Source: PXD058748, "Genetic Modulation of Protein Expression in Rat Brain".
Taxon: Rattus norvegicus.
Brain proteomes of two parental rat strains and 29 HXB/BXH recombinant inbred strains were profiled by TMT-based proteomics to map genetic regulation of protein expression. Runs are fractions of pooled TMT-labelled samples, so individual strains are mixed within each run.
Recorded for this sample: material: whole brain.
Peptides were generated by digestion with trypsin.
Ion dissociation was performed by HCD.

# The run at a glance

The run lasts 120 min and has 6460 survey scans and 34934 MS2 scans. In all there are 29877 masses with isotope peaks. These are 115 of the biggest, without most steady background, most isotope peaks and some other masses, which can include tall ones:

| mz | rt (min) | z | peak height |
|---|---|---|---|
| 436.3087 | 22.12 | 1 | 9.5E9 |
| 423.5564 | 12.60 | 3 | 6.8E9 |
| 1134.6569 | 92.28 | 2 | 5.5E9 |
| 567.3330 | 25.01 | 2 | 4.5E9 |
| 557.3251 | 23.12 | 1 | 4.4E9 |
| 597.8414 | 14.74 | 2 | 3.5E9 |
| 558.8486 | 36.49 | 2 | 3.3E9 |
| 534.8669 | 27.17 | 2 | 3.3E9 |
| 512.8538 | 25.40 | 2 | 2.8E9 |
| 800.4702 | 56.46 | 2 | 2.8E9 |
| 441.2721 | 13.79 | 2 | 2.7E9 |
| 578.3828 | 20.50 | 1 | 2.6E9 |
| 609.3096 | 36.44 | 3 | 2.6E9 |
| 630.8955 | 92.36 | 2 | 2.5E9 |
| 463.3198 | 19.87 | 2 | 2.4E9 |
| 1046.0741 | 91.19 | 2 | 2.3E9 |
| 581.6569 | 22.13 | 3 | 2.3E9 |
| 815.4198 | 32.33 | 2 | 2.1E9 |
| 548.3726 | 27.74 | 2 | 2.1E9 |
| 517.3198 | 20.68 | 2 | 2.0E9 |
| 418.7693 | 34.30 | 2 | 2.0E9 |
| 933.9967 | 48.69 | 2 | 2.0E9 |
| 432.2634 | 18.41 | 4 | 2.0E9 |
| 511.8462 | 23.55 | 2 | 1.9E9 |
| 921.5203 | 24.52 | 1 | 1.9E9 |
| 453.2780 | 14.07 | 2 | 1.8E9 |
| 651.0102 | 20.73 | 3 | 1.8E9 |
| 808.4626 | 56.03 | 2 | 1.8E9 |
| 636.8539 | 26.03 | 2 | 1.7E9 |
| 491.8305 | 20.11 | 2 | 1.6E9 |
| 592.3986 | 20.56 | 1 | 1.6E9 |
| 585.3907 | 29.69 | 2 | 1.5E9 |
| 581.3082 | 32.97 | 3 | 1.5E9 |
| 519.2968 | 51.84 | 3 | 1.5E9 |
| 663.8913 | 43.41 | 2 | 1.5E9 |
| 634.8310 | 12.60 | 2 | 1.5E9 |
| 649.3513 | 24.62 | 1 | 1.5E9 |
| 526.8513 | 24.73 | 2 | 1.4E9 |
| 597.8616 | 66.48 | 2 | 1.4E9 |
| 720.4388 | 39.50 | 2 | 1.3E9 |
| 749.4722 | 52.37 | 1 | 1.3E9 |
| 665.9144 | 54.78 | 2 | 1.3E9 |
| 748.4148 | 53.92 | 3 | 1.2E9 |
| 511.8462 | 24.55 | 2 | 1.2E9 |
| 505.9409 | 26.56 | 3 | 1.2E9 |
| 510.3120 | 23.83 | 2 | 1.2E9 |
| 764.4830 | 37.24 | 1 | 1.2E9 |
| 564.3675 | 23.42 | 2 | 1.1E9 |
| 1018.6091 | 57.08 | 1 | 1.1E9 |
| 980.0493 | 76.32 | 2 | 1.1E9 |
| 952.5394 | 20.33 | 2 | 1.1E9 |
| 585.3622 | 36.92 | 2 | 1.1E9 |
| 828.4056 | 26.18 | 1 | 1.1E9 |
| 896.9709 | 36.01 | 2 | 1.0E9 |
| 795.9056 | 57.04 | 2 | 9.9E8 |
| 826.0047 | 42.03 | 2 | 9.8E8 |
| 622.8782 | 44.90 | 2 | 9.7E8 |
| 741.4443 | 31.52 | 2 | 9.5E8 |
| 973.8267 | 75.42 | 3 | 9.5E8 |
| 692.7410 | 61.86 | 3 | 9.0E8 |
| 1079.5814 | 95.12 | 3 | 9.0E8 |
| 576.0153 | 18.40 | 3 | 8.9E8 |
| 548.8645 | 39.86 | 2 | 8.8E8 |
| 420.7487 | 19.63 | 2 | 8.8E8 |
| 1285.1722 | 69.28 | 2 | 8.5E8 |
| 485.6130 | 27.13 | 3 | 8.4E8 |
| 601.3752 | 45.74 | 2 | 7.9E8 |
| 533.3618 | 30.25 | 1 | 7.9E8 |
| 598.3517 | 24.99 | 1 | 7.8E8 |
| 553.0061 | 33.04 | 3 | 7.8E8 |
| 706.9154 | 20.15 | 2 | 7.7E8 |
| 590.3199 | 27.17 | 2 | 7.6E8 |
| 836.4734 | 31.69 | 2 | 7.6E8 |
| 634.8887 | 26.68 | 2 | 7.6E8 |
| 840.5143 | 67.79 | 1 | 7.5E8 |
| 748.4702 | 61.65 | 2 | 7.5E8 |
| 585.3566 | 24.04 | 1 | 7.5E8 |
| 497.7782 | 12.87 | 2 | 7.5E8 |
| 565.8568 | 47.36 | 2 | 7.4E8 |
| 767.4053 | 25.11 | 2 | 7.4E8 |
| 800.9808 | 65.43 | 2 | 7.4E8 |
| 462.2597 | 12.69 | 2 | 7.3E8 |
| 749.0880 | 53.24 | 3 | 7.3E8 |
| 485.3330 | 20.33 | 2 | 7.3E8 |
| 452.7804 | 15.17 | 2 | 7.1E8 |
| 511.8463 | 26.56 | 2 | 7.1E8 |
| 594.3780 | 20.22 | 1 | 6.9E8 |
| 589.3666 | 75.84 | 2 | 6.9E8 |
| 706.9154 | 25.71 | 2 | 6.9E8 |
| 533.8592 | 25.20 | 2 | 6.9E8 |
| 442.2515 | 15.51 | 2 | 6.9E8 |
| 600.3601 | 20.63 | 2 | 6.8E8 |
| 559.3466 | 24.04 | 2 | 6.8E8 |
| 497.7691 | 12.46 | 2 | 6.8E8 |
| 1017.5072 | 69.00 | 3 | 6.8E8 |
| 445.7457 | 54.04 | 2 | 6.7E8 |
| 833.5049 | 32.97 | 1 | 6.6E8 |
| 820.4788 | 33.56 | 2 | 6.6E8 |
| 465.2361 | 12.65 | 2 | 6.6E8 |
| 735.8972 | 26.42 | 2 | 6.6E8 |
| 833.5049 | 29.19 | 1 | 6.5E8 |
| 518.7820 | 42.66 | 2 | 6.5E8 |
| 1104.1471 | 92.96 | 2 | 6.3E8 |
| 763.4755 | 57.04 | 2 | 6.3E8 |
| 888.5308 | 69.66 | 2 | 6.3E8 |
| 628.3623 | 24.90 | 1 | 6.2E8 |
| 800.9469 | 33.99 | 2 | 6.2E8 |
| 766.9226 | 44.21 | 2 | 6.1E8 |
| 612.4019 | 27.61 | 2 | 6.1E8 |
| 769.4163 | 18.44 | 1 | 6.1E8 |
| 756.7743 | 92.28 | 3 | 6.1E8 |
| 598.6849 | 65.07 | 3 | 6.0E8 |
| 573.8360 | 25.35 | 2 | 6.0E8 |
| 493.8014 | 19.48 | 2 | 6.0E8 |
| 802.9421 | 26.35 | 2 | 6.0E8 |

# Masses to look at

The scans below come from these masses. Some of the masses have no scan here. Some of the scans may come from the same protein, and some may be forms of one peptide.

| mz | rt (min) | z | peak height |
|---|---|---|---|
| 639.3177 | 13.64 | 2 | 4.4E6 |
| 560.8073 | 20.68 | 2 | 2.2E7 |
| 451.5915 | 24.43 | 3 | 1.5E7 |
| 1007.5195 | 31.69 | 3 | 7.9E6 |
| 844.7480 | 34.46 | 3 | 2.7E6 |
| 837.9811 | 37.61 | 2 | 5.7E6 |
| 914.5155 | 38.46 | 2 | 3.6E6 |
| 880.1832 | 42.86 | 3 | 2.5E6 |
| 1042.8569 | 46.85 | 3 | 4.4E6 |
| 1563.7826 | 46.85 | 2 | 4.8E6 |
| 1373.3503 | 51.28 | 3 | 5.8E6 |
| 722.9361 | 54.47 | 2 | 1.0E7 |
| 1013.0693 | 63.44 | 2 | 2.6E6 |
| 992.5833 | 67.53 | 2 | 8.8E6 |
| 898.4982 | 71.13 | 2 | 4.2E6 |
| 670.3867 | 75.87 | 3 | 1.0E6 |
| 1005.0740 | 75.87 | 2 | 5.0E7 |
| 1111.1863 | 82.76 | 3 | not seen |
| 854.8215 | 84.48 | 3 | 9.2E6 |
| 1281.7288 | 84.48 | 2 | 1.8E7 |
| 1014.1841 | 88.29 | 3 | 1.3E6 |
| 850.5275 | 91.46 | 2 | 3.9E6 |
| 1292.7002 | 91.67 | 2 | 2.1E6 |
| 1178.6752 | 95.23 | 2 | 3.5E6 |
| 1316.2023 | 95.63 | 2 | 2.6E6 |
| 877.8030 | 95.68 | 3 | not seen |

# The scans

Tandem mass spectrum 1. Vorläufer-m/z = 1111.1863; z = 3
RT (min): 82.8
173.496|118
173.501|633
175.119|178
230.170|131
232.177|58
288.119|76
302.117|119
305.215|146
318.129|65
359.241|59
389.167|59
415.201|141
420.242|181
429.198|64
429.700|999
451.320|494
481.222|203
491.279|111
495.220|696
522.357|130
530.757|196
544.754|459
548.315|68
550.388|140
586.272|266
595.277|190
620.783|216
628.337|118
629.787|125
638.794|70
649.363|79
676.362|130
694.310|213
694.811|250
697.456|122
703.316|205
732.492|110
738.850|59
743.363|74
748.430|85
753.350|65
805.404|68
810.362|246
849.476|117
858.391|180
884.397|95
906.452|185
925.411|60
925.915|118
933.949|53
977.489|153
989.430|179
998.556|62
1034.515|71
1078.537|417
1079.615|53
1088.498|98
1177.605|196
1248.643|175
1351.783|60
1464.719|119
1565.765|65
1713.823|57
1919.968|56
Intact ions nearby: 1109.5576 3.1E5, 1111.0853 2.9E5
Peptide matches:
  (+304.21)-DAHDDMVTSEVDFTSEAVTATETSEALR: 0.99
What each peak is: {"y1": 175.119, "y3": 359.241, "y6": 676.362, "y7": 805.404, "y8": 906.452, "y9": 977.489, "y10": 1078.537, "y11": 1177.605, "y12": 1248.643, "y14": 1464.719, "y15": 1565.765, "b1": 420.242, "b2": 491.279, "b3": 628.337, "b4": 743.363, "b5": 858.391, "b5^2": 429.700, "b6": 989.430, "b6^2": 495.220, "b7": 1088.498, "b7^2": 544.754, "b8^2": 595.277, "b9^2": 638.794, "b10^2": 703.316, "b12^2": 810.362, "b8-18^2": 586.272, "b9-18^2": 629.787, "b10-18^2": 694.310, "b14-18^2": 925.411, "internal-SEA": 288.119, "internal-TSE": 318.129, "internal-TSEA": 389.167, "whole tag": 305.215, "b10-18^2 13C": 694.811, "b14-18^2 13C": 925.915}

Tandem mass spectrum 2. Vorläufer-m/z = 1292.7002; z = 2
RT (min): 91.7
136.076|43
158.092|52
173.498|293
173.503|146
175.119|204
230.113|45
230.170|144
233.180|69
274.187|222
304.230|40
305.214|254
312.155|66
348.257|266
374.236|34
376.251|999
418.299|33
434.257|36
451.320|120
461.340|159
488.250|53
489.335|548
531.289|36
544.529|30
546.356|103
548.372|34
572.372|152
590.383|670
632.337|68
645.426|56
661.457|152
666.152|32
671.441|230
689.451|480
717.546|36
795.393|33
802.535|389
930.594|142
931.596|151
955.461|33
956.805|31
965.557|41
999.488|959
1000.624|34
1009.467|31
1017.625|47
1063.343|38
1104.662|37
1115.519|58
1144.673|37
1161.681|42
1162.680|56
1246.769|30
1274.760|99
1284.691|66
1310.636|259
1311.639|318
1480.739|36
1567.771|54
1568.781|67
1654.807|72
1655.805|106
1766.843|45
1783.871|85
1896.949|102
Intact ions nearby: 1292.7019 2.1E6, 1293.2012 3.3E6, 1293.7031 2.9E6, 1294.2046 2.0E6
Peptide matches:
  (+304.21)-AITVLQSSGLPVDGFYTQEVR: 0.99
What each peak is: {"y1": 175.119, "y2": 274.187, "y4": 531.289, "y5": 632.337, "y6": 795.393, "y8": 999.488, "y11": 1310.636, "y13": 1480.739, "y14": 1567.771, "y15": 1654.807, "b1": 376.251, "b2": 489.335, "b3": 590.383, "b4": 689.451, "b5": 802.535, "b6": 930.594, "b7": 1017.625, "b8": 1104.662, "b9": 1161.681, "b10": 1274.760, "y1-17": 158.092, "b3-18": 572.372, "b4-18": 671.441, "a1": 348.257, "a2": 461.340, "a4": 661.457, "a10": 1246.769, "internal-TQ": 230.113, "internal-PVD": 312.155, "imm(Y)": 136.076, "whole tag": 305.214, "b6 13C": 931.596, "b9 13C": 1162.680, "y11 13C": 1311.639, "y14 13C": 1568.781, "y15 13C": 1655.805}

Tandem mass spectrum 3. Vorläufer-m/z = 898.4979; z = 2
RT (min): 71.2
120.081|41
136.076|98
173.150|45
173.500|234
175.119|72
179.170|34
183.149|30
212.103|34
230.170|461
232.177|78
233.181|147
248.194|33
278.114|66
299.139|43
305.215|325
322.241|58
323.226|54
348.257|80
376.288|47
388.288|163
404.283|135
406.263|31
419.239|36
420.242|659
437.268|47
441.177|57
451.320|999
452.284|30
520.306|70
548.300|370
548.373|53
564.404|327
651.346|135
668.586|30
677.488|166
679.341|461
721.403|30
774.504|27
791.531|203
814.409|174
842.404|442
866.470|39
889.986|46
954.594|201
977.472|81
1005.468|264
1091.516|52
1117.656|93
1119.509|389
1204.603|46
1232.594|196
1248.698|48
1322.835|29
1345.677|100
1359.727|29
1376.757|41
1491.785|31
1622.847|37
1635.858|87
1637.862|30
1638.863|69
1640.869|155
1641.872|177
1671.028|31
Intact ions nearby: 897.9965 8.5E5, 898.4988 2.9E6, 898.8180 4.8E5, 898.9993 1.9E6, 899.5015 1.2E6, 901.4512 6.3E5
Peptide matches:
  (+304.21)-DQMYYNLLK(+304.21): 0.99
What each peak is: {"y1": 451.320, "y2": 564.404, "y3": 677.488, "y4": 791.531, "y5": 954.594, "y6": 1117.656, "y7": 1248.698, "y8": 1376.757, "b1": 420.242, "b2": 548.300, "b3": 679.341, "b4": 842.404, "b5": 1005.468, "b6": 1119.509, "b7": 1232.594, "b8": 1345.677, "y4-17": 774.504, "y8-17": 1359.727, "a2": 520.306, "a3": 651.346, "a4": 814.409, "a5": 977.472, "a6": 1091.516, "a7": 1204.603, "parent-17^2": 889.986, "internal-YN": 278.114, "internal-YYN": 441.177, "imm(Y)": 136.076, "whole tag": 305.215}

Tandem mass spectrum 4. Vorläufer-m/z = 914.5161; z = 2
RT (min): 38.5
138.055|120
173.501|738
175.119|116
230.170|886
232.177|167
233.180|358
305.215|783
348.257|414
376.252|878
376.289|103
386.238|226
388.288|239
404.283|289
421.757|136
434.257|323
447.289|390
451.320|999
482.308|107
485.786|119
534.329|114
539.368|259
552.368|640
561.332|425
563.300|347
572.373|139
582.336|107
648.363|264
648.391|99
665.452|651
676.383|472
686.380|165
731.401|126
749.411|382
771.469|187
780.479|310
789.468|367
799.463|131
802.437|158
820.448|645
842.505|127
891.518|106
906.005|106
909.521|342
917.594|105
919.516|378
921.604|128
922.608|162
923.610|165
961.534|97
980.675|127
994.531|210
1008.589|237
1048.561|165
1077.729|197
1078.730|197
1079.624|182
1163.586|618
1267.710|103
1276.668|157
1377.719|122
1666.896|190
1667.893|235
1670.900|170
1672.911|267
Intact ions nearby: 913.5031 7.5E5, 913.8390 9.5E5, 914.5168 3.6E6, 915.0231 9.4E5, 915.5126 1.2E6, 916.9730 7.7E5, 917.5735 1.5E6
Peptide matches:
  (+304.21)-AANSTAVEDITK(+304.21): 0.99
What each peak is: {"y1": 451.320, "y2": 552.368, "y3": 665.452, "y4": 780.479, "y5": 909.521, "y6": 1008.589, "y7": 1079.624, "y9": 1267.710, "b1": 376.252, "b2": 447.289, "b3": 561.332, "b4": 648.363, "b5": 749.411, "b6": 820.448, "b7": 919.516, "b8": 1048.561, "b9": 1163.586, "b10": 1276.668, "b11": 1377.719, "y5-18": 891.518, "b5-18": 731.401, "b6-18": 802.437, "a1": 348.257, "parent-17^2": 906.005, "whole tag": 305.215}
Likely co-fragmented peptide: (+304.21)-EELLGNEDEQNSPPK(+304.21)K(+304.21), charge 3, m/z 913.84; its peaks: b2 563.300, b3 676.383, b4 789.468, y3 980.675, y4 1077.729

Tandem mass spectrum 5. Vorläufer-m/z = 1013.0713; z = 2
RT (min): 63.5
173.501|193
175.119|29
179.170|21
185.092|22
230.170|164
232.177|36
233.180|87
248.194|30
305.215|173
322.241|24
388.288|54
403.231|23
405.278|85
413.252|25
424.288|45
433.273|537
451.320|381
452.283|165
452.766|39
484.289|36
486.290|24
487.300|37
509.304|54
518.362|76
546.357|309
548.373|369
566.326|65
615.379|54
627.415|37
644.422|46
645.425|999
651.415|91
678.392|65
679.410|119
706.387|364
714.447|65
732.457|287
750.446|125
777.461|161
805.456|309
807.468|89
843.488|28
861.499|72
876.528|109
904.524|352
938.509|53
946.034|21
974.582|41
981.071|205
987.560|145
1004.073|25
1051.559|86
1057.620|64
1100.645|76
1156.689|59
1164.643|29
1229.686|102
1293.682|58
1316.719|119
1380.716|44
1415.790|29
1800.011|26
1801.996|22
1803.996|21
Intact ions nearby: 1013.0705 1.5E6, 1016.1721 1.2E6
Peptide matches:
  (+304.21)-QIC(+57.02)VVM(+15.99)LESPPK(+304.21): 0.99
What each peak is: {"y1": 451.320, "y2": 548.373, "y3": 645.425, "y4": 732.457, "y5": 861.499, "y6": 974.582, "b1": 433.273, "b2": 546.357, "b3": 706.387, "b4": 805.456, "b5": 904.524, "b6": 1051.559, "b7": 1164.643, "b8": 1293.682, "b9": 1380.716, "y3-18": 627.415, "y4-18": 714.447, "y5-18": 843.488, "y7-64": 1057.620, "y8-64": 1156.689, "y10-64": 1415.790, "b6-64": 987.560, "b7-64": 1100.645, "b8-64": 1229.686, "b9-64": 1316.719, "a1": 405.278, "a2": 518.362, "a3": 678.392, "a4": 777.461, "a5": 876.528, "parent-64^2": 981.071, "parent-18^2": 1004.073, "internal-SP": 185.092, "whole tag": 305.215}

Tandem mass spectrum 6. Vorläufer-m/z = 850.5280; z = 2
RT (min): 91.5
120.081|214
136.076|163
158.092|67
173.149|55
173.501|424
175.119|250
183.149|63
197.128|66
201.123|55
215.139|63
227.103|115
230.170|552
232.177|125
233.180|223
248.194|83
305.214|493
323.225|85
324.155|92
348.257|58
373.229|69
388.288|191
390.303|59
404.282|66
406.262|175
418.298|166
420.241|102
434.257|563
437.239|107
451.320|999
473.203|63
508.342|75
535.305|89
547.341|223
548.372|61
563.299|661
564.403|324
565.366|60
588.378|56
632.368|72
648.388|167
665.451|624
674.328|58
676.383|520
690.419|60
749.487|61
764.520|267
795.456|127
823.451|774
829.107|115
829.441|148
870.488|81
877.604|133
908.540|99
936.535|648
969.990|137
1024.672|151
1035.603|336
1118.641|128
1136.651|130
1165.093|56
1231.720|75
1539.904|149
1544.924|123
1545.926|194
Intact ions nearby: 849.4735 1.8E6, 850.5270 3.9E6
Peptide matches:
  (+304.21)-EEIFLVTLK(+304.21): 0.99
What each peak is: {"y1": 451.320, "y2": 564.403, "y3": 665.451, "y4": 764.520, "y5": 877.604, "y6": 1024.672, "b1": 434.257, "b2": 563.299, "b3": 676.383, "b4": 823.451, "b5": 936.535, "b6": 1035.603, "b7": 1136.651, "b7-18": 1118.641, "b8-18": 1231.720, "a1": 406.262, "a2": 535.305, "a3": 648.388, "a4": 795.456, "a5": 908.540, "internal-TL-18": 197.128, "internal-VT": 201.123, "internal-TL": 215.139, "imm(F)": 120.081, "whole tag": 305.214}

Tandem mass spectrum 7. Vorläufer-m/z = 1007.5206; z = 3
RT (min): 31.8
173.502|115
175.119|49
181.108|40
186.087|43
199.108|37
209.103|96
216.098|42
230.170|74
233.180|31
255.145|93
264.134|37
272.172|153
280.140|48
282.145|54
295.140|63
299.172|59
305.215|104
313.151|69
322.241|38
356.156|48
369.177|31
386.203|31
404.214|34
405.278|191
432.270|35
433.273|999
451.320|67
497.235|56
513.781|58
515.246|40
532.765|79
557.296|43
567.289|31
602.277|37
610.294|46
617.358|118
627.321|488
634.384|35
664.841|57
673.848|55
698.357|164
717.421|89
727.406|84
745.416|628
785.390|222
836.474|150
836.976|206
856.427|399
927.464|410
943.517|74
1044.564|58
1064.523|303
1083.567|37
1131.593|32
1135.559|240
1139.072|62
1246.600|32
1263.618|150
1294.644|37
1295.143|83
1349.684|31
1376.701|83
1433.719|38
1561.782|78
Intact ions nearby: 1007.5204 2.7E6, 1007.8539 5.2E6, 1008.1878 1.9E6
Peptide matches:
  (+304.21)-QPSQPTTSQSLGQLQAHAASAPGSNPR: 0.99
What each peak is: {"y1": 175.119, "y2": 272.172, "y6": 627.321, "y7": 698.357, "y8": 785.390, "y9": 856.427, "y10": 927.464, "y11": 1064.523, "y11^2": 532.765, "y12": 1135.559, "y13": 1263.618, "y14": 1376.701, "y16": 1561.782, "y26^2": 1294.644, "b1": 433.273, "b3": 617.358, "b4": 745.416, "b6": 943.517, "b7": 1044.564, "b8": 1131.593, "y2-17": 255.145, "y6-17": 610.294, "y13-17": 1246.600, "b4-18": 727.406, "a1": 405.278, "a4": 717.421, "internal-AH-28": 181.108, "internal-GQ": 186.087, "internal-PT": 199.108, "internal-AH": 209.103, "internal-SQ": 216.098, "internal-AHA": 280.140, "internal-PSQ-18": 295.140, "internal-LGQ": 299.172, "internal-PSQ": 313.151, "internal-PGSN": 356.156, "internal-QSLG": 386.203, "internal-PTTSQ": 515.246, "internal-PTTSQS": 602.277, "whole tag": 305.215, "y26^2 13C": 1295.143}

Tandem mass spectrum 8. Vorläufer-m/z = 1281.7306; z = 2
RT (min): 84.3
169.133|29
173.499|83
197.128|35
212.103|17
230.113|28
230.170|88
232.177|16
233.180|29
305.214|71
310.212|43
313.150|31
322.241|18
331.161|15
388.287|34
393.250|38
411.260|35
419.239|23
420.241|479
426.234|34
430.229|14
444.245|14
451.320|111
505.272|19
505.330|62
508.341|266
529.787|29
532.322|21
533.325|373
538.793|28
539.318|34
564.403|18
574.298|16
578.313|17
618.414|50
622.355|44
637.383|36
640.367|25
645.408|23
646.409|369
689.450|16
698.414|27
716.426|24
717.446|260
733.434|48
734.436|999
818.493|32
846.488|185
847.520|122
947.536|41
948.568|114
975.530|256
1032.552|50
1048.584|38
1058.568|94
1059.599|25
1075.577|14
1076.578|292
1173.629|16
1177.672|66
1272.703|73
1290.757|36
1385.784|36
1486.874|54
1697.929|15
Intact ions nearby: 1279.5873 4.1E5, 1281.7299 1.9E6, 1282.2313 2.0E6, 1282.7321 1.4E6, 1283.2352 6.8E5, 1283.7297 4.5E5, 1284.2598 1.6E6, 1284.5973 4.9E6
Peptide matches:
  (+304.21)-DIIAEETPVLTQTLPEGK(+304.21): 0.99
What each peak is: {"y1": 451.320, "y2": 508.341, "y3": 637.383, "y4": 734.436, "y5": 847.520, "y6": 948.568, "y8": 1177.672, "y9": 1290.757, "y11": 1486.874, "b1": 420.241, "b2": 533.325, "b3": 646.409, "b4": 717.446, "b5": 846.488, "b6": 975.530, "b7": 1076.578, "b8": 1173.629, "b9": 1272.703, "b10": 1385.784, "y4-18": 716.426, "y7-17": 1059.599, "b7-18": 1058.568, "b13-18": 1697.929, "a2": 505.330, "a3": 618.414, "a4": 689.450, "a5": 818.493, "a6": 947.536, "a7": 1048.584, "internal-PV-28": 169.133, "internal-PV": 197.128, "internal-TQ-18": 212.103, "internal-TQ": 230.113, "internal-PVL": 310.212, "internal-TQT-18": 313.150, "internal-TQT": 331.161, "internal-TPVL": 411.260, "internal-LTQT": 444.245, "internal-PVLTQ": 539.318, "internal-PVLTQT": 640.367, "whole tag": 305.214}

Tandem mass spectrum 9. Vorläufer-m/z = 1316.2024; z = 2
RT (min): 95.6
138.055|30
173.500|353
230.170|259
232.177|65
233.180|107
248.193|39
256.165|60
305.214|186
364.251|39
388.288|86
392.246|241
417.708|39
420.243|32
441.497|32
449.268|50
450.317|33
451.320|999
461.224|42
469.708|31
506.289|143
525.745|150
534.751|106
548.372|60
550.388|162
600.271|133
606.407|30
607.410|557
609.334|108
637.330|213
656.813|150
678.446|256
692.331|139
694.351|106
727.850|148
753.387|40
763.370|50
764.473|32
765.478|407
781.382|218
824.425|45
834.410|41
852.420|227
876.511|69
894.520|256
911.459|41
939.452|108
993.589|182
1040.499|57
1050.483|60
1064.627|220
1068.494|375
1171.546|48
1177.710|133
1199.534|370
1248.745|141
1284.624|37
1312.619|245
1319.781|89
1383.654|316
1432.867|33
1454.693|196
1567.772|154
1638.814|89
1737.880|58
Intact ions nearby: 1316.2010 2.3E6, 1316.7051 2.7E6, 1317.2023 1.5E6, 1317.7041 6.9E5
Peptide matches:
  (+304.21)-SGGMGSASEMLAALAVESAGVK(+304.21): 0.99
What each peak is: {"y1": 451.320, "y2": 550.388, "y3": 607.410, "y4": 678.446, "y5": 765.478, "y6": 894.520, "y7": 993.589, "y8": 1064.627, "y9": 1177.710, "y10": 1248.745, "y11": 1319.781, "y12": 1432.867, "b1": 392.246, "b2": 449.268, "b3": 506.289, "b4": 637.330, "b5": 694.351, "b6": 781.382, "b7": 852.420, "b8": 939.452, "b9": 1068.494, "b10": 1199.534, "b11": 1312.619, "b12": 1383.654, "b13": 1454.693, "b14": 1567.772, "b15": 1638.814, "b16": 1737.880, "y6-18": 876.511, "b6-18": 763.370, "b7-18": 834.410, "b9-18": 1050.483, "a1": 364.251, "a4": 609.334, "a6": 753.387, "a7": 824.425, "a8": 911.459, "a9": 1040.499, "a10": 1171.546, "a11": 1284.624, "internal-LAA": 256.165, "whole tag": 305.214}

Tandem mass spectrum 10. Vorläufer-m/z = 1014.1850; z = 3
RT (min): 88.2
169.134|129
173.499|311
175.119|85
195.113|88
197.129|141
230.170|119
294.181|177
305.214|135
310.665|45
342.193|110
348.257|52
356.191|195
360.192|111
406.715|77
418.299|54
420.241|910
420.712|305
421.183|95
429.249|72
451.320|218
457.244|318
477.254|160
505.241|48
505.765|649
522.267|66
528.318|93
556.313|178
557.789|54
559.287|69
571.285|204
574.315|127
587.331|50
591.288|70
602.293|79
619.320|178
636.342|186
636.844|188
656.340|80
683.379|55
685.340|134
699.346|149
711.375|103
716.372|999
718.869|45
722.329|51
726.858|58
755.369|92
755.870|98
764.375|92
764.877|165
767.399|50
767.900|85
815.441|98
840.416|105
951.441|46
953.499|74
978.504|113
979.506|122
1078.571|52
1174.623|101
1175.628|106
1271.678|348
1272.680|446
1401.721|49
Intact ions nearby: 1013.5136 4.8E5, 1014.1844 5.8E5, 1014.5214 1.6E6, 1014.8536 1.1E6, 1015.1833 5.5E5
Peptide matches:
  (+304.21)-DPGHELGMLDTGLEPPVYVPPPSYR: 0.99
What each peak is: {"y1": 175.119, "y4": 522.267, "y5": 619.320, "y6": 716.372, "y7": 815.441, "y8": 978.504, "y10": 1174.623, "y11": 1271.678, "y11^2": 636.342, "b1": 420.241, "b3": 574.315, "b4": 711.375, "b4^2": 356.191, "b5": 840.416, "b5^2": 420.712, "b6": 953.499, "b6^2": 477.254, "b7^2": 505.765, "b8^2": 571.285, "b10^2": 685.340, "b12^2": 764.375, "y4-17": 505.241, "y5-17": 602.293, "y6-17": 699.346, "b11-18^2": 726.858, "b12-18^2": 755.369, "a4": 683.379, "internal-PV-28": 169.134, "internal-PP": 195.113, "internal-PV": 197.129, "internal-PPV": 294.181, "internal-PVY": 360.192, "internal-PGHE": 421.183, "internal-PPVY": 457.244, "internal-PPVYV": 556.313, "internal-PGHELG": 591.288, "whole tag": 305.214, "y11^2 13C": 636.844, "b12-18^2 13C": 755.870, "b12^2 13C": 764.877, "y8 13C": 979.506, "y10 13C": 1175.628, "y11 13C": 1272.680}

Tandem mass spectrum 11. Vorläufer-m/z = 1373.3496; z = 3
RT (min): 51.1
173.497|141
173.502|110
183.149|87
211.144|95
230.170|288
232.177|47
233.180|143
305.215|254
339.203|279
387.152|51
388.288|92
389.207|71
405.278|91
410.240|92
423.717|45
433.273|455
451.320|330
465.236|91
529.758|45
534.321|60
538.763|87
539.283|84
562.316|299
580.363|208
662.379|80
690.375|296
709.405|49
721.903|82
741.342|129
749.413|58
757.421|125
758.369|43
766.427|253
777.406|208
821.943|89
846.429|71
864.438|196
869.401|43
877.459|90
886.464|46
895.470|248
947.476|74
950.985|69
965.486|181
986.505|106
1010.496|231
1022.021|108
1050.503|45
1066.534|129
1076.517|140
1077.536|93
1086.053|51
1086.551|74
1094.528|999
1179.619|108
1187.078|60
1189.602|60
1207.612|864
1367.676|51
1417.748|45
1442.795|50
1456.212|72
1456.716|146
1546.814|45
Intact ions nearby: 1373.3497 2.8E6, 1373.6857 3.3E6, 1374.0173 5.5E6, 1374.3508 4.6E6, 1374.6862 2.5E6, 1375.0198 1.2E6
Peptide matches:
  (+304.21)-QEQSSTEIPLQAESDQAAEEEAK(+304.21)DEGEEK(+304.21): 0.99
What each peak is: {"y1": 451.320, "y2": 580.363, "y3": 709.405, "y4": 766.427, "y5": 895.470, "y6": 1010.496, "y7": 1442.795, "y7^2": 721.903, "y8^2": 757.421, "y9^2": 821.943, "y10^2": 886.464, "y11^2": 950.985, "y12^2": 986.505, "y13^2": 1022.021, "y14^2": 1086.053, "y16^2": 1187.078, "y21^2": 1456.212, "b1": 433.273, "b2": 562.316, "b3": 690.375, "b4": 777.406, "b5": 864.438, "b6": 965.486, "b7": 1094.528, "b8": 1207.612, "b10": 1417.748, "y5-18": 877.459, "y14-17^2": 1077.536, "b5-18": 846.429, "b6-18": 947.476, "b7-18": 1076.517, "b8-18": 1189.602, "a1": 405.278, "a2": 534.321, "a3": 662.379, "a4": 749.413, "a7": 1066.534, "a8": 1179.619, "parent-17^3": 1367.676, "internal-IP-28": 183.149, "internal-IP": 211.144, "internal-PLQ": 339.203, "internal-PLQA": 410.240, "internal-PLQAE": 539.283, "whole tag": 305.215, "y14^2 13C": 1086.551, "y21^2 13C": 1456.716}

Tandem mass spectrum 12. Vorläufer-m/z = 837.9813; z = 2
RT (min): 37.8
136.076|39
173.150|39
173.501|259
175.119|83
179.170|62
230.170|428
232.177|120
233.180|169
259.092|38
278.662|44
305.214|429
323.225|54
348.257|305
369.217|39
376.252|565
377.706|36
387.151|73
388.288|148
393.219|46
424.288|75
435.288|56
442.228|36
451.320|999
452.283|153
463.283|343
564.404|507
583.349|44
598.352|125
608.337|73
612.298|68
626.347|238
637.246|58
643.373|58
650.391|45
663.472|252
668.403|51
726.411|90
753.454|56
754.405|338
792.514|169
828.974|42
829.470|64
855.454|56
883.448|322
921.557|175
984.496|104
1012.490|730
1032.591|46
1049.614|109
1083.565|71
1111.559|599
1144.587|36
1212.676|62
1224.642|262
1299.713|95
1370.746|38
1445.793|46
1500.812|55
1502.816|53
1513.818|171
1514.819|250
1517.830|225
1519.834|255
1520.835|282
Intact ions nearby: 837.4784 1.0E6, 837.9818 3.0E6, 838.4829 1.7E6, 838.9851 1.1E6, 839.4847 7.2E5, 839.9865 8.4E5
Peptide matches:
  (+304.21)-ASYQEEVIK(+304.21): 0.99
What each peak is: {"y1": 451.320, "y2": 564.404, "y3": 663.472, "y4": 792.514, "y5": 921.557, "y6": 1049.614, "y7": 1212.676, "y8": 1299.713, "b1": 376.252, "b2": 463.283, "b3": 626.347, "b4": 754.405, "b5": 883.448, "b6": 1012.490, "b7": 1111.559, "b8": 1224.642, "y6-17": 1032.591, "b3-18": 608.337, "a1": 348.257, "a2": 435.288, "a3": 598.352, "a4": 726.411, "a5": 855.454, "a6": 984.496, "a7": 1083.565, "parent-18^2": 828.974, "parent-17^2": 829.470, "internal-EE": 259.092, "internal-QEE": 387.151, "imm(Y)": 136.076, "whole tag": 305.214}

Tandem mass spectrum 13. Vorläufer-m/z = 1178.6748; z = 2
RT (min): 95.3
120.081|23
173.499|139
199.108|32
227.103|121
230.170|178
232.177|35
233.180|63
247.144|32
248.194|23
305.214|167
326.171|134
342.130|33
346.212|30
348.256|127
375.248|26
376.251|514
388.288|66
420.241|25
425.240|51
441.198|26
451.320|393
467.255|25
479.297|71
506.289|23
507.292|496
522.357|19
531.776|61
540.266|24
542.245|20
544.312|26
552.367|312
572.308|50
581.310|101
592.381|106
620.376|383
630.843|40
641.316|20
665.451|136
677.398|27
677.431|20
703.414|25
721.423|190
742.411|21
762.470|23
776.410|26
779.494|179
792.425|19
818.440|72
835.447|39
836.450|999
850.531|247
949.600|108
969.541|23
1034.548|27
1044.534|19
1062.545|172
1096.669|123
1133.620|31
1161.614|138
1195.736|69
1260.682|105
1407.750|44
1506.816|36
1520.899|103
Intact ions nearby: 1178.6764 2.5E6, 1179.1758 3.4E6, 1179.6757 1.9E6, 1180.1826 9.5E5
Peptide matches:
  (+304.21)-AMITDPEVVFVANLTK(+304.21): 0.99
What each peak is: {"y1": 451.320, "y2": 552.367, "y3": 665.451, "y4": 779.494, "y5": 850.531, "y6": 949.600, "y7": 1096.669, "y8": 1195.736, "y11": 1520.899, "b1": 376.251, "b2": 507.292, "b3": 620.376, "b4": 721.423, "b5": 836.450, "b7": 1062.545, "b8": 1161.614, "b9": 1260.682, "b10": 1407.750, "b11": 1506.816, "y4-17": 762.470, "b4-18": 703.414, "b5-18": 818.440, "b7-18": 1044.534, "a1": 348.256, "a2": 479.297, "a3": 592.381, "a7": 1034.548, "a8": 1133.620, "internal-PE-28": 199.108, "internal-PE": 227.103, "internal-VF": 247.144, "internal-PEV": 326.171, "internal-DPE": 342.130, "internal-VVF": 346.212, "internal-PEVV": 425.240, "internal-DPEV": 441.198, "internal-PEVVF": 572.308, "imm(F)": 120.081, "whole tag": 305.214}

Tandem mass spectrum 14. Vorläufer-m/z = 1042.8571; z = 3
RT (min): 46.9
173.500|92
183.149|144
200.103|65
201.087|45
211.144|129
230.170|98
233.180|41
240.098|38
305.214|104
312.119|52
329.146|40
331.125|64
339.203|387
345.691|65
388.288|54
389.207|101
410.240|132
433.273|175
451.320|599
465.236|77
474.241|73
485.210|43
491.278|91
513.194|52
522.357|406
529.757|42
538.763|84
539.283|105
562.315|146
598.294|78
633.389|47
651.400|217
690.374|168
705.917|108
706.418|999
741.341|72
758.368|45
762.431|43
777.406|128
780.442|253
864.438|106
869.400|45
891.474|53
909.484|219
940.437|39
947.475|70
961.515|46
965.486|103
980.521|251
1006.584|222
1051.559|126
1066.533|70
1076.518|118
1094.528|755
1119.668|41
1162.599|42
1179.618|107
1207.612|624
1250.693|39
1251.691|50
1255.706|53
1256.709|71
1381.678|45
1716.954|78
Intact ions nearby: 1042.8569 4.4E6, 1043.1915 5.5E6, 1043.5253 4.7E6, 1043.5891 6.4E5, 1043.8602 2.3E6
Against scan 11, this peptide measures about 991.48 Da lighter. Recurring here: that scan's b2, b3, b4, b5, b6, b7, b8 and y1.
Peptide matches:
  (+304.21)-QEQSSTEIPLQAESDQAAEEEAK(+304.21): 0.99
What each peak is: {"y1": 451.320, "y2": 522.357, "y3": 651.400, "y4": 780.442, "y5": 909.484, "y6": 980.521, "y7": 1051.559, "y8": 1179.618, "y10": 1381.678, "b1": 433.273, "b2": 562.315, "b3": 690.374, "b4": 777.406, "b5": 864.438, "b6": 965.486, "b7": 1094.528, "b8": 1207.612, "y3-18": 633.389, "y4-18": 762.431, "y5-18": 891.474, "y8-17": 1162.599, "b6-18": 947.475, "b7-18": 1076.518, "a7": 1066.533, "internal-IP-28": 183.149, "internal-QA": 200.103, "internal-AE": 201.087, "internal-IP": 211.144, "internal-QAE": 329.146, "internal-SDQ": 331.125, "internal-PLQ": 339.203, "internal-PLQA": 410.240, "internal-PLQAE": 539.283, "whole tag": 305.214}

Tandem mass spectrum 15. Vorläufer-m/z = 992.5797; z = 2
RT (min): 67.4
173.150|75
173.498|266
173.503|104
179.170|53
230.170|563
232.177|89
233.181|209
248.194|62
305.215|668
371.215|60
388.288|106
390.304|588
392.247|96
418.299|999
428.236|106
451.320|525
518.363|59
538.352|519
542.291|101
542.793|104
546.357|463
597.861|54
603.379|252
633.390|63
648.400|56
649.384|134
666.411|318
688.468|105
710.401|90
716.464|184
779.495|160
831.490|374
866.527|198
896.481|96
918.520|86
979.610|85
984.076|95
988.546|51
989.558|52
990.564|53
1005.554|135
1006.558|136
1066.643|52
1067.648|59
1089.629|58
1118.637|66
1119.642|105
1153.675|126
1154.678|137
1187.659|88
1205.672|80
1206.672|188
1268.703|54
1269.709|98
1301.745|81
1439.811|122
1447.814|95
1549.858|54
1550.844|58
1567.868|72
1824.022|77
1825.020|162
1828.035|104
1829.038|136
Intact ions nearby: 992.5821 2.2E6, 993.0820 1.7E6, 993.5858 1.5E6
Peptide matches:
  (+304.21)-IQGLDSSLSLQSK(+304.21): 0.99
What each peak is: {"y1": 451.320, "y2": 538.352, "y3": 666.411, "y4": 779.495, "y5": 866.527, "y6": 979.610, "y7": 1066.643, "y8": 1153.675, "y9": 1268.703, "b1": 418.299, "b2": 546.357, "b3": 603.379, "b4": 716.464, "b5": 831.490, "b6": 918.520, "b7": 1005.554, "b8": 1118.637, "b9": 1205.672, "y3-18": 648.400, "y3-17": 649.384, "b9-18": 1187.659, "a1": 390.304, "a2": 518.363, "a4": 688.468, "parent-17^2": 984.076, "whole tag": 305.215, "b7 13C": 1006.558, "y7 13C": 1067.648, "y8 13C": 1154.678}

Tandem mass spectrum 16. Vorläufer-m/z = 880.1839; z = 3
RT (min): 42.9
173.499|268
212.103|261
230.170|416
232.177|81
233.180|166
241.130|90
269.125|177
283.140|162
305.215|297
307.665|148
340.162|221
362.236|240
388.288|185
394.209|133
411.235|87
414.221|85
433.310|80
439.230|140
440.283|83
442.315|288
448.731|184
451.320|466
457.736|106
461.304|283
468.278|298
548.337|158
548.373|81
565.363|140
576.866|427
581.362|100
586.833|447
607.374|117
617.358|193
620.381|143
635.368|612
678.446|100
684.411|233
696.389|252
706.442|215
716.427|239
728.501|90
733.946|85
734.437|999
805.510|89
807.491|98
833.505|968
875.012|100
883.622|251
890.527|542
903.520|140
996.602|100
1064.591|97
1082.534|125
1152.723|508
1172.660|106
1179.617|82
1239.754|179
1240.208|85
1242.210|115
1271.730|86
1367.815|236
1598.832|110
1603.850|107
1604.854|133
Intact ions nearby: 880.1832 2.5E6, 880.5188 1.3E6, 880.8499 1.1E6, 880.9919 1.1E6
Peptide matches:
  (+304.21)-GVSSVVGPNAVGASPGDK(+304.21)K(+304.21): 0.99
What each peak is: {"y1": 451.320, "y2": 883.622, "y2^2": 442.315, "y5": 1152.723, "y5^2": 576.866, "y6": 1239.754, "y6^2": 620.381, "y8": 1367.815, "y8^2": 684.411, "y9^2": 733.946, "y12^2": 875.012, "y13^2": 903.520, "b1": 362.236, "b2": 461.304, "b3": 548.337, "b4": 635.368, "b5": 734.437, "b6": 833.505, "b7": 890.527, "b10": 1172.660, "b11": 1271.730, "b4-18": 617.358, "b5-18": 716.427, "a2": 433.310, "a4": 607.374, "a5": 706.442, "a6": 805.510, "internal-PN": 212.103, "internal-GPN": 269.125, "internal-PNA": 283.140, "internal-GPNA": 340.162, "internal-PNAVG": 439.230, "whole tag": 305.215}
Likely co-fragmented peptide: (+304.21)-YIDQEELNK(+304.21), charge 2, m/z 880.49; its peaks: y2 565.363, b2 581.362, y3 678.446, b3 696.389, y4 807.491, y6 1064.591, b6 1082.534, y7 1179.617

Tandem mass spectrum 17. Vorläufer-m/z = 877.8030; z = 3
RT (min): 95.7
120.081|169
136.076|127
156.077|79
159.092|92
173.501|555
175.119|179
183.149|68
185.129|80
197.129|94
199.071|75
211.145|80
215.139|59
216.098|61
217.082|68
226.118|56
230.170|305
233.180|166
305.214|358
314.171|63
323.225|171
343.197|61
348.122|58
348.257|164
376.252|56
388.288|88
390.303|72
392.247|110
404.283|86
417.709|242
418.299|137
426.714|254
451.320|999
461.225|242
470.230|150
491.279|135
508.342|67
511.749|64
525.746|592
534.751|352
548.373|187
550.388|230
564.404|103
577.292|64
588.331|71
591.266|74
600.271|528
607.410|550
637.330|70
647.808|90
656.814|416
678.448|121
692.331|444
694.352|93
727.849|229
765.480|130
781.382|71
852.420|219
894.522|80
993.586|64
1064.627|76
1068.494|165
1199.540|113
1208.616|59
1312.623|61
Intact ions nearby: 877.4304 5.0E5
The same neutral mass as scan 9, in a different charge state and at about the same time. Recurring here: that scan's y1, y2, y3, y4, y5, y6, y7 and y8.
Peptide matches:
  (+304.21)-SGGMGSASEMLAALAVESAGVK(+304.21): 0.99
What each peak is: {"y1": 451.320, "y2": 550.388, "y3": 607.410, "y4": 678.448, "y5": 765.480, "y6": 894.522, "y7": 993.586, "y8": 1064.627, "b1": 392.247, "b4": 637.330, "b5": 694.352, "b6": 781.382, "b7": 852.420, "b9": 1068.494, "b10": 1199.540, "b11": 1312.623, "internal-GSA": 216.098, "internal-SEM": 348.122, "whole tag": 305.214}

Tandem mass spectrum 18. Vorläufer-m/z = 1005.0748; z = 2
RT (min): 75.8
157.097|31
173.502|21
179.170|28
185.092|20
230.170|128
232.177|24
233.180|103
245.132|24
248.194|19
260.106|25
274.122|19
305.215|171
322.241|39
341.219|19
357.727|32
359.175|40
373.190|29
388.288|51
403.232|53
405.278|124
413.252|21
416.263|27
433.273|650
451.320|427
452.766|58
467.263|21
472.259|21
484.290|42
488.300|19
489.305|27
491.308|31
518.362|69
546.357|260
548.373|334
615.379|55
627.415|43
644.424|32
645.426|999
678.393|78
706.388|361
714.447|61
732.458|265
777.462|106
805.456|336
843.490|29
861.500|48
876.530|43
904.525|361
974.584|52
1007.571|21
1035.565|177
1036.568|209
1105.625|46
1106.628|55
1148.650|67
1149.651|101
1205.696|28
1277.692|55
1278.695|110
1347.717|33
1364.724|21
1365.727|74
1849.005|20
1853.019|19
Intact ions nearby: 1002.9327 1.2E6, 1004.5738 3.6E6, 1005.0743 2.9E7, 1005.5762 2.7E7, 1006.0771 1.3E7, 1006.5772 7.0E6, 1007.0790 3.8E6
Compared with scan 5, this peptide measures about 15.99 Da lighter. Recurring here: that scan's b4, b5, y1, y2, y3, y4, y5 and y6. Shifted by that mass: scan 5's b6 to 1035.565, b7 to 1148.650, b8 to 1277.692, b9 to 1364.724.
Peptide matches:
  (+304.21)-QIC(+57.02)VVMLESPPK(+304.21): 0.99
What each peak is: {"y1": 451.320, "y2": 548.373, "y3": 645.426, "y4": 732.458, "y5": 861.500, "y6": 974.584, "y7": 1105.625, "b1": 433.273, "b2": 546.357, "b3": 706.388, "b4": 805.456, "b5": 904.525, "b6": 1035.565, "b7": 1148.650, "b8": 1277.692, "b9": 1364.724, "y3-18": 627.415, "y4-18": 714.447, "y5-18": 843.490, "a1": 405.278, "a2": 518.362, "a3": 678.393, "a4": 777.462, "a5": 876.530, "a6": 1007.571, "internal-SP-28": 157.097, "internal-SP": 185.092, "internal-ML": 245.132, "internal-C(+57.02)V": 260.106, "internal-IC(+57.02)": 274.122, "internal-C(+57.02)VV": 359.175, "internal-IC(+57.02)V": 373.190, "internal-IC(+57.02)VV": 472.259, "whole tag": 305.215, "b6 13C": 1036.568, "y7 13C": 1106.628}

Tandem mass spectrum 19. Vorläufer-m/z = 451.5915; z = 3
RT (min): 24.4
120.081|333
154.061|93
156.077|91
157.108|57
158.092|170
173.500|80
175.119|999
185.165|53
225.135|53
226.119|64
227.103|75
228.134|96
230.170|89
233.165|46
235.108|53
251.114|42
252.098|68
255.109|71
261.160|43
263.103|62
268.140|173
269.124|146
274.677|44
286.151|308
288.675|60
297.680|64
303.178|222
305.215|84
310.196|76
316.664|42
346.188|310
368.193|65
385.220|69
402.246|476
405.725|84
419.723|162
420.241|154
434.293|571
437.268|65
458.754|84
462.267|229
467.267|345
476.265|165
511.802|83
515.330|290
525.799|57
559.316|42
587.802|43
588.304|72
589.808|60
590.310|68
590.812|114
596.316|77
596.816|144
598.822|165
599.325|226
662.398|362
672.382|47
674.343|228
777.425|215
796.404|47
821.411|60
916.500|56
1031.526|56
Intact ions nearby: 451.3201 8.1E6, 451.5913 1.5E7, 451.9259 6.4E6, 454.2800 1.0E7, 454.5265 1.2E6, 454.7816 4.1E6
Peptide matches:
  (+304.21)-DRDFLVQR: 0.99
What each peak is: {"y1": 175.119, "y2": 303.178, "y3": 402.246, "y4": 515.330, "y5": 662.398, "y6": 777.425, "y7^2": 467.267, "b1": 420.241, "b2^2": 288.675, "b3^2": 346.188, "b4^2": 419.723, "b5^2": 476.265, "b6^2": 525.799, "y1-18": 157.108, "y1-17": 158.092, "y2-17": 286.151, "y3-17": 385.220, "y7-17": 916.500, "y7-17^2": 458.754, "b2-17": 559.316, "b3-17": 674.343, "b4-17": 821.411, "internal-VQ": 228.134, "internal-FL-28": 233.165, "internal-DF-28": 235.108, "internal-FL": 261.160, "internal-DF": 263.103, "imm(F)": 120.081, "whole tag": 305.215}

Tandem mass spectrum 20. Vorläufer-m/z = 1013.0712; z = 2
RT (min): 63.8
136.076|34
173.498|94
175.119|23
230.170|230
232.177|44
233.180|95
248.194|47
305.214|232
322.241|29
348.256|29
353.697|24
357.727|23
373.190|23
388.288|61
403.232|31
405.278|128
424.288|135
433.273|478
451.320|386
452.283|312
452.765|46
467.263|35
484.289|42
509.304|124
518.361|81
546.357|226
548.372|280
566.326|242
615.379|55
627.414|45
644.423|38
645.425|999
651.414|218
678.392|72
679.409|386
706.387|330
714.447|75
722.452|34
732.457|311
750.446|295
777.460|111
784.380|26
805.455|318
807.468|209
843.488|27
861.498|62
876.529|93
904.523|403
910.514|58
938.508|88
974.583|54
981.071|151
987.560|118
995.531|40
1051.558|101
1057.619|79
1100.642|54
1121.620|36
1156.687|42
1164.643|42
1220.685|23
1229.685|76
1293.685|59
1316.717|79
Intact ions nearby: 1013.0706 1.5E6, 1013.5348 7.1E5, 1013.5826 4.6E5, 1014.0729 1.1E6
The same precursor as scan 5 and at about the same time. Recurring here: scan 5's b7, b8, y1, y2, y3, y4, y5 and y6.
Peptide matches:
  (+304.21)-QIC(+57.02)VVM(+15.99)LESPPK(+304.21): 0.99
What each peak is: {"y1": 451.320, "y2": 548.372, "y3": 645.425, "y4": 732.457, "y5": 861.498, "y6": 974.583, "y7": 1121.620, "y8": 1220.685, "b1": 433.273, "b2": 546.357, "b3": 706.387, "b4": 805.455, "b5": 904.523, "b6": 1051.558, "b7": 1164.643, "b8": 1293.685, "y3-18": 627.414, "y4-18": 714.447, "y5-18": 843.488, "y7-64": 1057.619, "y8-64": 1156.687, "b6-64": 987.560, "b7-64": 1100.642, "b8-64": 1229.685, "b9-64": 1316.717, "a1": 405.278, "a2": 518.361, "a3": 678.392, "a4": 777.460, "a5": 876.529, "parent-64^2": 981.071, "internal-IC(+57.02)V": 373.190, "whole tag": 305.214}

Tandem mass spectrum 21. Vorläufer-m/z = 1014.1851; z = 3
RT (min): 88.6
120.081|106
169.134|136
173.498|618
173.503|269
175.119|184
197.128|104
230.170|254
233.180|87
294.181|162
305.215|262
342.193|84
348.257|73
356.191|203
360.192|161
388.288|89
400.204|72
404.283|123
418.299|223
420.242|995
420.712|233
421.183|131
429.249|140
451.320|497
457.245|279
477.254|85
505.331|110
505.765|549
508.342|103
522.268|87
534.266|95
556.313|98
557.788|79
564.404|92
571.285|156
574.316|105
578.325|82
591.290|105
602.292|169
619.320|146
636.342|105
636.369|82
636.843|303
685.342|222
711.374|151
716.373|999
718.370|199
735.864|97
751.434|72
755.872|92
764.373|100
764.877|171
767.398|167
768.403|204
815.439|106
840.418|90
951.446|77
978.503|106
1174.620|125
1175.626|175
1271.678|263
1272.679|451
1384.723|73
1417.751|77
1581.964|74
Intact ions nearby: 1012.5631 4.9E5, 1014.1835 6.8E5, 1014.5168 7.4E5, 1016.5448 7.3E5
Same precursor as scan 10 and at about the same time. Recurring here: that scan's y4, y5, y6, y7, y8, y10, y11 and y11^2.
Peptide matches:
  (+304.21)-DPGHELGMLDTGLEPPVYVPPPSYR: 0.99
What each peak is: {"y1": 175.119, "y4": 522.268, "y5": 619.320, "y6": 716.373, "y7": 815.439, "y8": 978.503, "y10": 1174.620, "y11": 1271.678, "y11^2": 636.342, "b1": 420.242, "b3": 574.316, "b4": 711.374, "b4^2": 356.191, "b5": 840.418, "b5^2": 420.712, "b6^2": 477.254, "b7^2": 505.765, "b8^2": 571.285, "b10^2": 685.342, "b11^2": 735.864, "b12^2": 764.373, "y5-17": 602.292, "internal-PV-28": 169.134, "internal-PV": 197.128, "internal-PPV": 294.181, "internal-PVY": 360.192, "internal-PGHE": 421.183, "internal-PPVY": 457.245, "internal-PGHEL": 534.266, "internal-PPVYV": 556.313, "internal-PGHELG": 591.290, "whole tag": 305.215, "b12^2 13C": 764.877, "y10 13C": 1175.626}

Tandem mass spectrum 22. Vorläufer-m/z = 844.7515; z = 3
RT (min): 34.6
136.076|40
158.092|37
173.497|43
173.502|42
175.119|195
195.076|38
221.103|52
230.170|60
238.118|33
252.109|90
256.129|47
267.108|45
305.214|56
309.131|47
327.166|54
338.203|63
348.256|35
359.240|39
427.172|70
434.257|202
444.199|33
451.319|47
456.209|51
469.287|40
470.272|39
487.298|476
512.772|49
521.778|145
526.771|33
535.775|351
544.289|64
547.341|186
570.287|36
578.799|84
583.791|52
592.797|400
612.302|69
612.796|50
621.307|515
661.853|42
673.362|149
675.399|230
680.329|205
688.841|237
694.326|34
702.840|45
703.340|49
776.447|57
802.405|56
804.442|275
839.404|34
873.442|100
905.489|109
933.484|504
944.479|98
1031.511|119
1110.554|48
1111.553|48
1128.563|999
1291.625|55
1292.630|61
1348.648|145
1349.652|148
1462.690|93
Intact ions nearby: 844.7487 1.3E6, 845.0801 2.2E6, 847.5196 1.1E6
Peptide matches:
  (+304.21)-ELQEEHNGYPSAAEADQALR: 0.99
What each peak is: {"y1": 175.119, "y3": 359.240, "y4": 487.298, "y6": 673.362, "y7": 802.405, "y8": 873.442, "y9": 944.479, "y10": 1031.511, "y11": 1128.563, "y12": 1291.625, "y13": 1348.648, "y14": 1462.690, "b1": 434.257, "b2": 547.341, "b3": 675.399, "b4": 804.442, "b5": 933.484, "b6^2": 535.775, "b7^2": 592.797, "b8^2": 621.307, "b9^2": 702.840, "y1-17": 158.092, "y4-18": 469.287, "y4-17": 470.272, "y11-18": 1110.554, "b6-18^2": 526.771, "b7-18^2": 583.791, "b8-18^2": 612.302, "b8-17^2": 612.796, "b9-17^2": 694.326, "a4": 776.447, "a5": 905.489, "internal-PSA-18": 238.118, "internal-HN": 252.109, "internal-PSA": 256.129, "internal-EH": 267.108, "internal-HNG": 309.131, "internal-PSAA": 327.166, "internal-PSAAE": 456.209, "imm(Y)": 136.076, "whole tag": 305.214, "b9^2 13C": 703.340, "y11-18 13C": 1111.553, "y12 13C": 1292.630, "y13 13C": 1349.652}

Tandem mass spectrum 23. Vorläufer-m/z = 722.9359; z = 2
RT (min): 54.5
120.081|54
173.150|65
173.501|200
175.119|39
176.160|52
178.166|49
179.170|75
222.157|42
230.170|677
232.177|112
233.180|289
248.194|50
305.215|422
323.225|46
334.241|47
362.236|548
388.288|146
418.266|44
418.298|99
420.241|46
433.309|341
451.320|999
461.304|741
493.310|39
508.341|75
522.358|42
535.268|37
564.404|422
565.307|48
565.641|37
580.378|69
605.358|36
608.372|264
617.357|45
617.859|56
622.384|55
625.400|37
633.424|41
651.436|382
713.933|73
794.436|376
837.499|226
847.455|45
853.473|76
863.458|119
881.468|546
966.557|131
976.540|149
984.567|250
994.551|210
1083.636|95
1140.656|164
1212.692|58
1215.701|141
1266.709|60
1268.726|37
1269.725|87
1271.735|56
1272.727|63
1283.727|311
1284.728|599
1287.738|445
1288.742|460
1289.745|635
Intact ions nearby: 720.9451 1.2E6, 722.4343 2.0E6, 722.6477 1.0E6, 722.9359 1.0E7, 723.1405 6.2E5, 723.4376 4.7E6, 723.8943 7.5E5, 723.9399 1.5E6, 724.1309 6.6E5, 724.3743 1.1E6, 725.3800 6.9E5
Peptide matches:
  (+304.21)-GVFDASLK(+304.21): 0.99
What each peak is: {"y1": 451.320, "y2": 564.404, "y3": 651.436, "y5": 837.499, "y6": 984.567, "y7": 1083.636, "b1": 362.236, "b2": 461.304, "b3": 608.372, "b5": 794.436, "b6": 881.468, "b7": 994.551, "y3-18": 633.424, "y6-18": 966.557, "b6-18": 863.458, "b7-18": 976.540, "a1": 334.241, "a2": 433.309, "a3": 580.378, "a6": 853.473, "parent-18^2": 713.933, "imm(F)": 120.081, "whole tag": 305.215}

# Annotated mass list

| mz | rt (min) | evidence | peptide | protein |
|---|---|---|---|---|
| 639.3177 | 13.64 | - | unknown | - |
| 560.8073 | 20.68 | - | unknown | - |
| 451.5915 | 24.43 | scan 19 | (+304.21)-DRDFLVQR | Tbc1d9b |
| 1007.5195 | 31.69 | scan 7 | (+304.21)-QPSQPTTSQSLGQLQAHAASAPGSNPR | Syt7 (or a close relative) |
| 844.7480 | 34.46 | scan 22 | (+304.21)-ELQEEHNGYPSAAEADQALR | Mtmr1 |
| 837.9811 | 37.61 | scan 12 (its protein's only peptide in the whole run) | (+304.21)-ASYQEEVIK(+304.21) | Adcy9 (rests on one peptide) |
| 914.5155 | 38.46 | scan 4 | (+304.21)-AANSTAVEDITK(+304.21) | Akap12 |
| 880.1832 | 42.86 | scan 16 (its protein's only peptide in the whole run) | (+304.21)-GVSSVVGPNAVGASPGDK(+304.21)K(+304.21) | Dis3l2 (rests on one peptide) |
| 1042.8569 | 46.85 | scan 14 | (+304.21)-QEQSSTEIPLQAESDQAAEEEAK(+304.21) | Akap12 |
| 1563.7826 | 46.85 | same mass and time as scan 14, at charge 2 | (+304.21)-QEQSSTEIPLQAESDQAAEEEAK(+304.21) | Akap12 |
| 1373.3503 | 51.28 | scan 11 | (+304.21)-QEQSSTEIPLQAESDQAAEEEAK(+304.21)DEGEEK(+304.21) | Akap12 |
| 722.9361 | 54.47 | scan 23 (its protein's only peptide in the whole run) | (+304.21)-GVFDASLK(+304.21) | Tmem245 (rests on one peptide) |
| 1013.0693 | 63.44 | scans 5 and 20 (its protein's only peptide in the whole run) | (+304.21)-QIC(+57.02)VVM(+15.99)LESPPK(+304.21) | Pcbp2 (rests on one peptide) |
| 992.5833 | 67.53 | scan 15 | (+304.21)-IQGLDSSLSLQSK(+304.21) | Vps13c |
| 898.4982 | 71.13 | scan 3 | (+304.21)-DQMYYNLLK(+304.21) | Lrpprc |
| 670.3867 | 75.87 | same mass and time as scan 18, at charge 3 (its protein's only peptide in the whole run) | (+304.21)-QIC(+57.02)VVMLESPPK(+304.21) | Pcbp2 (rests on one peptide) |
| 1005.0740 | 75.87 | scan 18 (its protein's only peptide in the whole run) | (+304.21)-QIC(+57.02)VVMLESPPK(+304.21) | Pcbp2 (rests on one peptide) |
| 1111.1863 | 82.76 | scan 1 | (+304.21)-DAHDDMVTSEVDFTSEAVTATETSEALR | Akap12 |
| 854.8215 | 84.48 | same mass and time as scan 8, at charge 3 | (+304.21)-DIIAEETPVLTQTLPEGK(+304.21) | Akap12 |
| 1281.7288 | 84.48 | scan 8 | (+304.21)-DIIAEETPVLTQTLPEGK(+304.21) | Akap12 |
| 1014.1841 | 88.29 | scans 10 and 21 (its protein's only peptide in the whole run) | (+304.21)-DPGHELGMLDTGLEPPVYVPPPSYR | Jcad (rests on one peptide) |
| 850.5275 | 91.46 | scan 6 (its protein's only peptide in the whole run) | (+304.21)-EEIFLVTLK(+304.21) | Azgp1 (rests on one peptide) |
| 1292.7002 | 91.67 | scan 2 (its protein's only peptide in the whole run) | (+304.21)-AITVLQSSGLPVDGFYTQEVR | Ntpcr (rests on one peptide) |
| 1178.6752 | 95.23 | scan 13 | (+304.21)-AMITDPEVVFVANLTK(+304.21) | Vps13c |
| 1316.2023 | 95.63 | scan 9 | (+304.21)-SGGMGSASEMLAALAVESAGVK(+304.21) | Akap12 |
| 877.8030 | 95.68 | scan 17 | (+304.21)-SGGMGSASEMLAALAVESAGVK(+304.21) | Akap12 |

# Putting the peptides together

- Scans 1, 4, 8, 9, 11, 14 and 17: 6 peptides of A-kinase anchor protein 12 (Akap12, Q5QD51). These scans cover residues 107-118, 232-260, 920-965 and 1575-1596 of its 1687 residues.
- Scans 13 and 15: 2 peptides of Vacuolar protein sorting 13 homolog C (Vps13c, A0A8I5ZMR7). These scans cover residues 1084-1096 and 2079-2094 of its 3718 residues.